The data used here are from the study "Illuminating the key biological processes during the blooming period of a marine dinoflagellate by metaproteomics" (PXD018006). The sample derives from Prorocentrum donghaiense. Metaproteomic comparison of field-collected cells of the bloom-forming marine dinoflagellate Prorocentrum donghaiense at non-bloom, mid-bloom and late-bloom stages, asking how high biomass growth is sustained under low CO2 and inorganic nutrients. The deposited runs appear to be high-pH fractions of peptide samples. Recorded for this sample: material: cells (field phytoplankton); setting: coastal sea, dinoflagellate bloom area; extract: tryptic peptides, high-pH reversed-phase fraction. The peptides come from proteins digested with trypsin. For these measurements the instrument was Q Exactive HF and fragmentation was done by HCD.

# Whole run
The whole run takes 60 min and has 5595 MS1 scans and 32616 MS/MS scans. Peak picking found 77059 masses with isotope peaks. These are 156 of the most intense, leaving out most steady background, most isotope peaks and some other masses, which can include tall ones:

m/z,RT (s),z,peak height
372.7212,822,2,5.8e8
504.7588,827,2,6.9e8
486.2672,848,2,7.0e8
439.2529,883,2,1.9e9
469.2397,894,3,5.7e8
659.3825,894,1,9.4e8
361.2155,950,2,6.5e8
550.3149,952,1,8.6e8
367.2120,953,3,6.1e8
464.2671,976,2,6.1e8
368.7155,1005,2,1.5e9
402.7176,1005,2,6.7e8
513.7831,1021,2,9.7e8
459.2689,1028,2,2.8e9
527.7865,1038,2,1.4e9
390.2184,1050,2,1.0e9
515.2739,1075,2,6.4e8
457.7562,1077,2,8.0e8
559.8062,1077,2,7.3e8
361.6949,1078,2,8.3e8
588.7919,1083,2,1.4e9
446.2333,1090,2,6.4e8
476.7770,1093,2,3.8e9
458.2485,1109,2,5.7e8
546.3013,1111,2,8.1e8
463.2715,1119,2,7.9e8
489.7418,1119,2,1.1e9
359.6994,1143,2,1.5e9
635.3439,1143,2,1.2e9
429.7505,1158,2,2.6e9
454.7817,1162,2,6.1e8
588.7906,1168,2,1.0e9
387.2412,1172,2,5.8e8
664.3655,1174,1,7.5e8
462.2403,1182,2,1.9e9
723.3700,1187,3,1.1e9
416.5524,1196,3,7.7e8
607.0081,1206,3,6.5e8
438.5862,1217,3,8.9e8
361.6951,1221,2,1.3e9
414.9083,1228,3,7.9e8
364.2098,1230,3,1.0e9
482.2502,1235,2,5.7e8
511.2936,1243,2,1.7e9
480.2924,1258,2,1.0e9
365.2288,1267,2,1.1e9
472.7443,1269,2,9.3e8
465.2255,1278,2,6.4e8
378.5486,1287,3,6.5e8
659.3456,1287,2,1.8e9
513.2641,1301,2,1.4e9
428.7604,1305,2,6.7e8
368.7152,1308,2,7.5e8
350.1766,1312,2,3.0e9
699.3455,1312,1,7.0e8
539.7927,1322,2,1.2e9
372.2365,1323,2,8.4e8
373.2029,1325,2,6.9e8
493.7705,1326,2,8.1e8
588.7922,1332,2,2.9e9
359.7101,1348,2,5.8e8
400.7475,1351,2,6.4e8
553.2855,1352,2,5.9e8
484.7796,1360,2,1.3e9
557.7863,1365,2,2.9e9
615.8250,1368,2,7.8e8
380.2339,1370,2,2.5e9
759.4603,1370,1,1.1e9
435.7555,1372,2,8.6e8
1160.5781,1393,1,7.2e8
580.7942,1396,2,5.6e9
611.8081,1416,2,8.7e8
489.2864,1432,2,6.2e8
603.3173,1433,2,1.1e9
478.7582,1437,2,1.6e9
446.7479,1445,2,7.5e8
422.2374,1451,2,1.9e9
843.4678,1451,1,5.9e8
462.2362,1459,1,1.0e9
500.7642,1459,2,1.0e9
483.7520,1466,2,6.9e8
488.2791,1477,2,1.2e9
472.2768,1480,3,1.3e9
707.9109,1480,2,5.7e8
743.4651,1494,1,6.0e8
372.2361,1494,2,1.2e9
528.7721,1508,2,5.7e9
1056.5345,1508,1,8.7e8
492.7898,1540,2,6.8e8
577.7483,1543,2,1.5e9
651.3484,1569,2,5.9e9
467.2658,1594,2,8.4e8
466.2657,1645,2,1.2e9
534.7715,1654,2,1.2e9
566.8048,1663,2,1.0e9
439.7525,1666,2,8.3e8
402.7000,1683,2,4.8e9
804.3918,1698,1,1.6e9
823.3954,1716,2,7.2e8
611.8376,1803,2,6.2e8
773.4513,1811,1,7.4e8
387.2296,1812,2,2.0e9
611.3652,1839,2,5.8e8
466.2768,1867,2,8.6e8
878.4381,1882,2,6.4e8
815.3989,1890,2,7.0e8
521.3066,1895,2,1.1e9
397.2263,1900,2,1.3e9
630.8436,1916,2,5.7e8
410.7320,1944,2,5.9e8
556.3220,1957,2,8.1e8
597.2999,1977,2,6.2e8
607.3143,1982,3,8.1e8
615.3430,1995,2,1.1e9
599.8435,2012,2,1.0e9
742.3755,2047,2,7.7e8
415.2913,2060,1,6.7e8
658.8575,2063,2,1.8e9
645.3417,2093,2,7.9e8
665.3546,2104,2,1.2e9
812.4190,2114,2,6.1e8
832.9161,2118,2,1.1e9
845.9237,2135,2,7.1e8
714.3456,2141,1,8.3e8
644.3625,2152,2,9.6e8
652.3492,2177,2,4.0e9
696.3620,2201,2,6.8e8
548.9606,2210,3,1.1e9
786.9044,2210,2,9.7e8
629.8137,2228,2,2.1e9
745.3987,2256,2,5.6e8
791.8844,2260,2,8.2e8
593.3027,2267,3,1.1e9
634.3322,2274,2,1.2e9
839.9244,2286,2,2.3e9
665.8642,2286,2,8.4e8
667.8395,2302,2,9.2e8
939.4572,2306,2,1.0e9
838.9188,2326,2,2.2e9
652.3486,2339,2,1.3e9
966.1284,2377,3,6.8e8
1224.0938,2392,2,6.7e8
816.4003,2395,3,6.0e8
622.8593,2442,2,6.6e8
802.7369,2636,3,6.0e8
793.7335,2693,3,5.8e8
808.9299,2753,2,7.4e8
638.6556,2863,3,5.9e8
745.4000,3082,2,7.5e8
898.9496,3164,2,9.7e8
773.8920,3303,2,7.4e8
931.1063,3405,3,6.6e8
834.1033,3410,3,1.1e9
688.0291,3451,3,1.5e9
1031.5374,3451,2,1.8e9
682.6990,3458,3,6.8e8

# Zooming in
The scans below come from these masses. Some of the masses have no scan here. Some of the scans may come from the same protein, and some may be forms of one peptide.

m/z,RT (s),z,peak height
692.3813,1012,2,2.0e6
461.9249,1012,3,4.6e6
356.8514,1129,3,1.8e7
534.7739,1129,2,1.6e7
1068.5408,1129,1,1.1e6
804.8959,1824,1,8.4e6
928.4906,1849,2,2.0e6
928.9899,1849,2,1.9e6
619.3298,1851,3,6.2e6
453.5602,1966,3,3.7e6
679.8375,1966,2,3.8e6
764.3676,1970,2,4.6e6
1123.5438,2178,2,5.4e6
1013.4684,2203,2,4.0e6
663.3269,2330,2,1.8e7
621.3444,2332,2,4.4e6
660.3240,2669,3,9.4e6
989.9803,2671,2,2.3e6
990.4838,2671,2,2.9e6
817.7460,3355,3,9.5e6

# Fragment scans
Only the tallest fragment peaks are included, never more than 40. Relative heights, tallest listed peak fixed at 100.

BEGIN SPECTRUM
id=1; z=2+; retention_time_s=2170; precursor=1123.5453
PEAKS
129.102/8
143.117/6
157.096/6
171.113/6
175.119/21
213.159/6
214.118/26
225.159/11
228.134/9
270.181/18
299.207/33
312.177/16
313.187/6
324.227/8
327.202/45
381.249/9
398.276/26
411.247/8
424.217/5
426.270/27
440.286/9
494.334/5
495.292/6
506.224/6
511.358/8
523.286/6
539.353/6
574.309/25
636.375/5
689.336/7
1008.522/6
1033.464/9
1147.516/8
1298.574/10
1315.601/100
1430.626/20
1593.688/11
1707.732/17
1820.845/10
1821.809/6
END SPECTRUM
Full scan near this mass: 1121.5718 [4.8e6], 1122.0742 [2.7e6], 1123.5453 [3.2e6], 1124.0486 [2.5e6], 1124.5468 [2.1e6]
Matched peaks: -
Possible peptides: unidentified

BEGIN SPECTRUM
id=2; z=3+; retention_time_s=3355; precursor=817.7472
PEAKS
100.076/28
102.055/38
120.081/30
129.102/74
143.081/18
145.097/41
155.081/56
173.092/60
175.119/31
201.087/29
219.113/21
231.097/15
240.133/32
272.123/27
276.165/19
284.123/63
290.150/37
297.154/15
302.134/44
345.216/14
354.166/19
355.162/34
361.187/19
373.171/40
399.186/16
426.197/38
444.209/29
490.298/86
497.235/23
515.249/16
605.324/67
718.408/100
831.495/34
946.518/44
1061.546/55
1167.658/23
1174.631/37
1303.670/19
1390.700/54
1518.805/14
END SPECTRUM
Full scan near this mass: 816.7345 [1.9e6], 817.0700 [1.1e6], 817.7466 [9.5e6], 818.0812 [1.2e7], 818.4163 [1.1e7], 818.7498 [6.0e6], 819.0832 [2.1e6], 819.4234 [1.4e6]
Matched peaks:
  276.165 y2 +SR[+14.0157]
  490.298 y4 +TL
  605.324 y5 +D
  718.408 y6 +I
  831.495 y7 +I
  946.518 y8 +D
  1174.631 y10 +LD
  1303.670 y11 +E
  1518.805 y13 +KS
  302.134 b3 +SAE[+14.0157]
  373.171 b4 +A
  444.209 b5 +A
  515.249 b6 +A
  284.123 b3-H2O
  355.162 b4-H2O
  426.197 b5-H2O
  497.235 b6-H2O
  143.081 int AA
  173.092 int AE-CO
  201.087 int AE
  219.113 int AF
  272.123 int AAE
  290.150 int AAF
  361.187 int AAAF
  102.055 imm(E)
  120.081 imm(F)
Possible peptides:
1. SAE[+14.0157]AAAFAAEKSELDDIIDTLSR[+14.0157]	25%
2. SAE[+14.0157]AAAFAAEKSELDDIID[+14.0157]TLSR	20%
Source protein: Uncharacterized protein (PCOR1329_LOCUS50308, A0ABN9UP62, Prorocentrum cordatum), if the peptide is right

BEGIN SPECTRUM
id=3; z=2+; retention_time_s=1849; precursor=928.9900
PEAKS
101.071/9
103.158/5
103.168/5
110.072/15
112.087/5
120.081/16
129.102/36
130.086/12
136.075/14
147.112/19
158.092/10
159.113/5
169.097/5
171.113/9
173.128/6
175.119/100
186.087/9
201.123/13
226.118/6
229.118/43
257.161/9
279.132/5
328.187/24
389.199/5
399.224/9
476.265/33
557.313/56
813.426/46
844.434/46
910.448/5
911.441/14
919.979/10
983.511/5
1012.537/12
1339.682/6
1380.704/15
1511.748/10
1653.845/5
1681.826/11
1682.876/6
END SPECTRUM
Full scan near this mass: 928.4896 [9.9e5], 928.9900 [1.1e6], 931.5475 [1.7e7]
Matched peaks:
  175.119 y1 +R
  476.265 y4 +MAV
  844.434 y8
  557.313 y10++ +LR
  229.118 b2 +VE
  328.187 b3 +V
  399.224 b4 +A
  1012.537 b10
  1380.704 b14
  1511.748 b15 +M
  158.092 y1-NH3
  257.161 y2-NH3
  983.511 y9-NH3
  1339.682 y13-NH3
  201.123 a2
  919.979 precursor-NH3++
  169.097 int PA
  171.113 int VA
  112.087 imm(R-NH3)
Possible peptides:
1. VEVATGADLRPAAEMAVR isolated at M+1	90%
Source protein: N-acetyltransferase domain-containing protein (PCOR1329_LOCUS65142, A0ABN9WAI5, Prorocentrum cordatum)

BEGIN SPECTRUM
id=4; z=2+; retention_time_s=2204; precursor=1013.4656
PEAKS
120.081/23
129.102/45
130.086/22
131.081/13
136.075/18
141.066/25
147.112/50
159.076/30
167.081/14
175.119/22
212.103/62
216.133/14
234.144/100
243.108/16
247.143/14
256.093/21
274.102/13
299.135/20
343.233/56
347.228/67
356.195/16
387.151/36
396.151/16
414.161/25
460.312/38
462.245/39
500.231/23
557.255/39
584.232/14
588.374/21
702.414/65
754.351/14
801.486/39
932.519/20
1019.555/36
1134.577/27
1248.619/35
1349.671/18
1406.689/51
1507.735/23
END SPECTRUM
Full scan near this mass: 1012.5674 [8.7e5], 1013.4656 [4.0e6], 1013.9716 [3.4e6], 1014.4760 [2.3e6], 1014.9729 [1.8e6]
Matched peaks: -
Possible peptides: unassigned

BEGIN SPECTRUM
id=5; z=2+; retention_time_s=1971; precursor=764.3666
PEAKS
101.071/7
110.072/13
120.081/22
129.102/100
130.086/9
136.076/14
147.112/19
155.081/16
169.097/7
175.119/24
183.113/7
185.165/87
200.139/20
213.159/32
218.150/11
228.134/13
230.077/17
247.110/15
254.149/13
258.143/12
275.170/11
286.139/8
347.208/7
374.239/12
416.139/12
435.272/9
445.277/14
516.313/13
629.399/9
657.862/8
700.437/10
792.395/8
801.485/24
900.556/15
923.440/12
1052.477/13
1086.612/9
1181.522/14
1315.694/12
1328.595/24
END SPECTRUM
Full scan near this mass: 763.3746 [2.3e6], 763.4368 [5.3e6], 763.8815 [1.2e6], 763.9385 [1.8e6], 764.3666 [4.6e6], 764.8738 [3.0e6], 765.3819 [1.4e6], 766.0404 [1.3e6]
Matched peaks:
  175.119 y1 +R
  435.272 y3 +LF
  792.395 y6 +NQD
  923.440 y7 +M
  1052.477 y8 +E
  1181.522 y9 +E
  1328.595 y10 +F
  200.139 b2 +AK
  347.208 b3 +F
  183.113 b2-NH3
  101.071 imm(Q)
  120.081 imm(F)
Possible peptides:
1. AKFEEMNQDLFR	99%
Source protein: Heat shock protein 70 (PCOR1329_LOCUS77609, A0ABN9XKC9, Prorocentrum cordatum)

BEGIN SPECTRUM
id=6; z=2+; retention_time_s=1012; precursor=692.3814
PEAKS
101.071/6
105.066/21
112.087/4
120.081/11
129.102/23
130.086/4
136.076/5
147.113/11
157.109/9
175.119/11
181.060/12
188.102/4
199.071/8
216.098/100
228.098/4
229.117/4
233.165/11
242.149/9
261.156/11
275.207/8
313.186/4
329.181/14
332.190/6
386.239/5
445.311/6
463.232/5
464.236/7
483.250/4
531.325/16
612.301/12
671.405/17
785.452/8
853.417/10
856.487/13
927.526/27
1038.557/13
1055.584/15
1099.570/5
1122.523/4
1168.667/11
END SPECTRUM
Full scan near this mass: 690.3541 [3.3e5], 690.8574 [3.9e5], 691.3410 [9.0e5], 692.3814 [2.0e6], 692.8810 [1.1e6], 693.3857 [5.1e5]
Matched peaks:
  175.119 y1 +R
  856.487 y8
  329.181 b4
  927.526 b10
  1055.584 b12 +AG
  157.109 y1-H2O
  1038.557 b12-NH3
  112.087 imm(R-NH3)
Possible peptides:
1. SLAGGAASRRAGGPR	85%
Source protein: SGNH hydrolase-type esterase domain-containing protein (PCOR1329_LOCUS76167, A0ABN9XJJ2, Prorocentrum cordatum)

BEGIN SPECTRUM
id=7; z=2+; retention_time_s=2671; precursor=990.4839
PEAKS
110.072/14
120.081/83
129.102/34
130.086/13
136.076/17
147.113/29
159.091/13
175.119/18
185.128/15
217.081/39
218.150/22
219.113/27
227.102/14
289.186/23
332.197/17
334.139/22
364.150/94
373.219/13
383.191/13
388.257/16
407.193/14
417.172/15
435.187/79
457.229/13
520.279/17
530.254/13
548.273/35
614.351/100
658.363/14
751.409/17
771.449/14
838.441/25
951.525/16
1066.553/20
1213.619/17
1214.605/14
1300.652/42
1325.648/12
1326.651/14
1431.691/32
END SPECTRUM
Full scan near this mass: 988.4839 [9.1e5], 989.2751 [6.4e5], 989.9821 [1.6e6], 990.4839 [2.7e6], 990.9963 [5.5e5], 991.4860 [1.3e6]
Matched peaks:
  147.113 y1 +K
  218.150 y2 +A
  289.186 y3 +A
  388.257 y4 +V
  614.351 y6 +PE
  751.409 y7 +H
  838.441 y8 +S
  951.525 y9 +I
  1066.553 y10 +D
  1213.619 y11 +F
  1300.652 y12 +S
  1431.691 y13 +M
  217.081 b2 +TD
  364.150 b3 +F
  435.187 b4 +A
  548.273 b5 +L
  129.102 y1-H2O
  130.086 y1-NH3
  417.172 b4-H2O
  407.193 a4
  520.279 a5
  185.128 int AL
  219.113 int FA
  227.102 int PE
  332.197 int FAL
  334.139 int DFA
  110.072 imm(H)
  120.081 imm(F)
Possible peptides:
1. TDFALMSFDISHPEVAAK isolated at M+1	99%
Source protein: Phospholipase B-like (PCOR1329_LOCUS12471, A0ABN9QJZ9, Prorocentrum cordatum)

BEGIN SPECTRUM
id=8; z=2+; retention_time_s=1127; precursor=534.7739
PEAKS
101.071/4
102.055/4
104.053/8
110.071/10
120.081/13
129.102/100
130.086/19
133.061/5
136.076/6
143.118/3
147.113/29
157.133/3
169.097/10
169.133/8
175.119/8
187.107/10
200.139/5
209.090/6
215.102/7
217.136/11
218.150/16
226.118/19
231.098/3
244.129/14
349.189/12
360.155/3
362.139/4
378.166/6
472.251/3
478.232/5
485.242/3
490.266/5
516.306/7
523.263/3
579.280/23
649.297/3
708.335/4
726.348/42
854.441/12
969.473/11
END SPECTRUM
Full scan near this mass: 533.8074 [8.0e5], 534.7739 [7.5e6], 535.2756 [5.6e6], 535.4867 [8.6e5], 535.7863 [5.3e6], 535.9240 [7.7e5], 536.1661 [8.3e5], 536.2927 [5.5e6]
Matched peaks:
  147.113 y1 +K
  218.150 y2 +A
  349.189 y3 +M
  478.232 y4 +E
  579.280 y5 +T
  726.348 y6 +F
  854.441 y7 +K
  969.473 y8 +D
  485.242 y8++
  215.102 b2 +VD
  490.266 b4 +KF
  129.102 y1-H2O
  130.086 y1-NH3
  200.139 y2-H2O
  708.335 y6-H2O
  472.251 b4-H2O
  187.107 a2
  231.098 int TE
  244.129 int DK
  360.155 int FTE-H2O
  362.139 int TEM
  378.166 int FTE
  102.055 imm(E)
  104.053 imm(M)
  120.081 imm(F)
Possible peptides:
1. VDKFTEMAK	99%
Source protein: Uncharacterized protein (PCOR1329_LOCUS44408, A0ABN9U4Y3, Prorocentrum cordatum)

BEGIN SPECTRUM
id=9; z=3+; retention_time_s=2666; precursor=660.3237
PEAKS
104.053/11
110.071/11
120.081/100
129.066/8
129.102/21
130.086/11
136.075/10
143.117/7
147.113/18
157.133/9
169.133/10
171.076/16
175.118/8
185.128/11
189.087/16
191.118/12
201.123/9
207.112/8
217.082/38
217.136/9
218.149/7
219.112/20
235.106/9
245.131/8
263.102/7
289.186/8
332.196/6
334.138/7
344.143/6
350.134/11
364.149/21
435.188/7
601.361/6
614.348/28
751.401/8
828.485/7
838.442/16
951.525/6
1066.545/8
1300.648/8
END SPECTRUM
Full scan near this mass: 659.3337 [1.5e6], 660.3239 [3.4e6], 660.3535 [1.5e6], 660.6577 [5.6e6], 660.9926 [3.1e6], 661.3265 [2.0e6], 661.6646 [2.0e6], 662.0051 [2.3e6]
Matched peaks:
  147.113 y1 +K
  218.149 y2 +A
  289.186 y3 +A
  614.348 y6 +PEV
  751.401 y7 +H
  838.442 y8 +S
  951.525 y9 +I
  1066.545 y10 +D
  1300.648 y12 +SF
  217.082 b2 +TD
  364.149 b3 +F
  435.188 b4 +A
  129.102 y1-H2O
  130.086 y1-NH3
  201.123 y2-NH3
  189.087 a2
  157.133 int AL-CO
  185.128 int AL
  191.118 int FA-CO
  207.112 int SF-CO
  217.136 int LM-CO
  219.112 int FA
  235.106 int SF
  245.131 int LM
  263.102 int DF
  332.196 int FAL
  334.138 int DFA
  350.134 int SFD
  104.053 imm(M)
  110.071 imm(H)
  120.081 imm(F)
Possible peptides:
1. TDFALMSFDISHPEVAAK	99%
Source protein: Phospholipase B-like (PCOR1329_LOCUS12471, A0ABN9QJZ9, Prorocentrum cordatum)

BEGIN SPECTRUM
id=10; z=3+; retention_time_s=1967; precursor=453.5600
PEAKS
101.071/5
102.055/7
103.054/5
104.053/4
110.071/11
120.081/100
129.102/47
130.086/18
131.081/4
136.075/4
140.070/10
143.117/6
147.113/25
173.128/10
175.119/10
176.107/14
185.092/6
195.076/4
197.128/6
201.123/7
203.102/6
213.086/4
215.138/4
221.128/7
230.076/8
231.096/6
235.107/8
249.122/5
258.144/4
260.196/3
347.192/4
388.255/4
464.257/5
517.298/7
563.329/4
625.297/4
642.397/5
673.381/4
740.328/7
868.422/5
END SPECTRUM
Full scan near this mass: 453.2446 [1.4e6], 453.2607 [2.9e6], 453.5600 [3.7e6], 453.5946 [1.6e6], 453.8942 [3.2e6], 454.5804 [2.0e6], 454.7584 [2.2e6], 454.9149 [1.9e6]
Matched peaks:
  147.113 y1 +K
  347.192 y3 +AE
  625.297 y5 +FM
  740.328 y6 +D
  868.422 y7 +K
  249.122 b2 +FT
  129.102 y1-H2O
  130.086 y1-NH3
  258.144 y2-H2O
  221.128 a2
  203.102 int TE-CO
  213.086 int TE-H2O
  231.096 int TE
  102.055 imm(E)
  104.053 imm(M)
  120.081 imm(F)
Possible peptides:
1. FTEIKDFMAEK	99%
Source protein: Uncharacterized protein (PCOR1329_LOCUS53862, A0ABN9V1Y1, Prorocentrum cordatum)

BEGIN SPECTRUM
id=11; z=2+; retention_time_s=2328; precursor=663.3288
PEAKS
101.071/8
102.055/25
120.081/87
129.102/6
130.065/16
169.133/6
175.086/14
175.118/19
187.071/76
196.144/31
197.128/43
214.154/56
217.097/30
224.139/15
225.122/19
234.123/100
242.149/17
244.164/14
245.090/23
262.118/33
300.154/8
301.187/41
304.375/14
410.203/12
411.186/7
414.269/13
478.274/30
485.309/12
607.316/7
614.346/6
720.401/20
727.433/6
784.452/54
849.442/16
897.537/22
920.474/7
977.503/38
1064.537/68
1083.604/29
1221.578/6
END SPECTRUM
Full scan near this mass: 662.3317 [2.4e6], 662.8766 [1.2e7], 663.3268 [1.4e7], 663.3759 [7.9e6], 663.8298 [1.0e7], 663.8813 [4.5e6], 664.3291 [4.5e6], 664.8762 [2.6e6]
Matched peaks:
  175.118 y1 +R
  478.274 y4 +GFV
  607.316 y5 +E
  720.401 y6 +L
  849.442 y7 +E
  920.474 y8 +A
  977.503 y9 +G
  1064.537 y10 +S
  262.118 b2 +NF
  245.090 b2-NH3
  234.123 a2
  187.071 int EG
  300.154 int LEG
  102.055 imm(E)
  120.081 imm(F)
Possible peptides:
1. NFSGAELEGFVR	99%
Source protein: Vesicle-fusing ATPase (PCOR1329_LOCUS10397, A0ABN9QDN9, Prorocentrum cordatum)

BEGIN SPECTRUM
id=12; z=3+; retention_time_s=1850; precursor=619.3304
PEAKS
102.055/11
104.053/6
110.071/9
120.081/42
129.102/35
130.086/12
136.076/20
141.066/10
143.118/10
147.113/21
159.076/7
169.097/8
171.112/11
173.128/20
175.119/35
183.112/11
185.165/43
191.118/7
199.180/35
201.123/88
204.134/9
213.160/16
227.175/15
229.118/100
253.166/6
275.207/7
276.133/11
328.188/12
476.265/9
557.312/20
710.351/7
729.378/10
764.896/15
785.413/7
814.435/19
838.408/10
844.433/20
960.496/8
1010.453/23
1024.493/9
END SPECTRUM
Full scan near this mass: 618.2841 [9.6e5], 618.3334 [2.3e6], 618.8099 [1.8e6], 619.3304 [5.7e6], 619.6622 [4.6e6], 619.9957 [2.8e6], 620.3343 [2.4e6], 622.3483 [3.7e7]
Matched peaks:
  175.119 y1 +R
  476.265 y4 +MAV
  844.433 y8
  557.312 y10++ +LR
  729.378 y14++
  764.896 y15++ +A
  814.435 y16++ +V
  229.118 b2 +VE
  328.188 b3 +V
  201.123 a2
  141.066 int TG-H2O
  143.118 int VA-CO
  159.076 int TG
  169.097 int PA
  171.112 int VA
  102.055 imm(E)
  104.053 imm(M)
Possible peptides:
1. VEVATGADLRPAAEMAVR	90%
Source protein: N-acetyltransferase domain-containing protein (PCOR1329_LOCUS65142, A0ABN9WAI5, Prorocentrum cordatum)

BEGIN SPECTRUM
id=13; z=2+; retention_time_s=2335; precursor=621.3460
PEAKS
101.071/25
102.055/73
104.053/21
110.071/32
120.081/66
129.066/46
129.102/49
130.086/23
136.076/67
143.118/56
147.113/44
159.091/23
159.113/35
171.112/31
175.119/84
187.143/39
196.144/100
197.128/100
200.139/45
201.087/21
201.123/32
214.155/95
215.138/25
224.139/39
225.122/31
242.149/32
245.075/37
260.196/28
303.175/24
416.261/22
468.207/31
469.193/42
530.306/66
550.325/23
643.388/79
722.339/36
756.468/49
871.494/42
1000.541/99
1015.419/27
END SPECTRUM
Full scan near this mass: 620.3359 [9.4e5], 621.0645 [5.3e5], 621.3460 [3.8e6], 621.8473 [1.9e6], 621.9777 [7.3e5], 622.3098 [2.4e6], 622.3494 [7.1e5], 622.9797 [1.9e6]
Matched peaks:
  175.119 y1 +R
  303.175 y2 +Q
  416.261 y3 +L
  530.306 y4 +N
  643.388 y5 +L
  756.468 y6 +L
  871.494 y7 +D
  1000.541 y8 +E
  242.149 b2 +QI
  224.139 b2-H2O
  225.122 b2-NH3
  468.207 b4-H2O
  469.193 b4-NH3
  101.071 a1
  214.155 a2
  245.075 int ED
  102.055 imm(E)
Possible peptides:
1. QIEDLLNLQR	99%
Source protein: Large ribosomal subunit protein mL43 (PCOR1329_LOCUS70157, A0ABN9WSF2, Prorocentrum cordatum)

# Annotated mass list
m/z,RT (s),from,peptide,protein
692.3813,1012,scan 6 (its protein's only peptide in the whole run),SLAGGAASRRAGGPR,SGNH hydrolase-type esterase domain-containing protein (A0ABN9XJJ2) (rests on one peptide)
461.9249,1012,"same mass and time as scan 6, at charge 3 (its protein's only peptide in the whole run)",SLAGGAASRRAGGPR,SGNH hydrolase-type esterase domain-containing protein (A0ABN9XJJ2) (rests on one peptide)
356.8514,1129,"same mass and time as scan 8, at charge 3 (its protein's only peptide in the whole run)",VDKFTEMAK,Uncharacterized protein (A0ABN9U4Y3) (rests on one peptide)
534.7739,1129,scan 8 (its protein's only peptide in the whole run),VDKFTEMAK,Uncharacterized protein (A0ABN9U4Y3) (rests on one peptide)
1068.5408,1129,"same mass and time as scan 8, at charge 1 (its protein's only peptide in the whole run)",VDKFTEMAK,Uncharacterized protein (A0ABN9U4Y3) (rests on one peptide)
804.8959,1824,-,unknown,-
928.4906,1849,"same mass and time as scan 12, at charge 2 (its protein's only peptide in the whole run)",VEVATGADLRPAAEMAVR,N-acetyltransferase domain-containing protein (A0ABN9WAI5) (rests on one peptide)
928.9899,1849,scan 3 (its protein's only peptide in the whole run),VEVATGADLRPAAEMAVR isolated at M+1,N-acetyltransferase domain-containing protein (A0ABN9WAI5) (rests on one peptide)
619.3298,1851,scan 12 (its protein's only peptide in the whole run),VEVATGADLRPAAEMAVR,N-acetyltransferase domain-containing protein (A0ABN9WAI5) (rests on one peptide)
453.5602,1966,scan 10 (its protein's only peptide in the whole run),FTEIKDFMAEK,Uncharacterized protein (A0ABN9V1Y1) (rests on one peptide)
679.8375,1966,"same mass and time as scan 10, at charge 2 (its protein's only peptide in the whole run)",FTEIKDFMAEK,Uncharacterized protein (A0ABN9V1Y1) (rests on one peptide)
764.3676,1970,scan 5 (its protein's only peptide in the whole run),AKFEEMNQDLFR,Heat shock protein 70 (A0ABN9XKC9) (rests on one peptide)
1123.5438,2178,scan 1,unknown,-
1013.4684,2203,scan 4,unknown,-
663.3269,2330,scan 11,NFSGAELEGFVR,Vesicle-fusing ATPase (A0ABN9QDN9)
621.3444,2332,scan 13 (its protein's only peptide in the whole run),QIEDLLNLQR,Large ribosomal subunit protein mL43 (A0ABN9WSF2) (rests on one peptide)
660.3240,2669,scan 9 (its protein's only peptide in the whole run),TDFALMSFDISHPEVAAK,Phospholipase B-like (A0ABN9QJZ9) (rests on one peptide)
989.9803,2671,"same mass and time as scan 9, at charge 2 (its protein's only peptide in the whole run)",TDFALMSFDISHPEVAAK,Phospholipase B-like (A0ABN9QJZ9) (rests on one peptide)
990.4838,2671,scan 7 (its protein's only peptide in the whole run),TDFALMSFDISHPEVAAK isolated at M+1,Phospholipase B-like (A0ABN9QJZ9) (rests on one peptide)
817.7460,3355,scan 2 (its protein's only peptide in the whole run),SAE[+14.0157]AAAFAAEKSELDDIIDTLSR[+14.0157] (only a guess),"Uncharacterized protein (A0ABN9UP62), if the peptide is right (rests on one peptide)"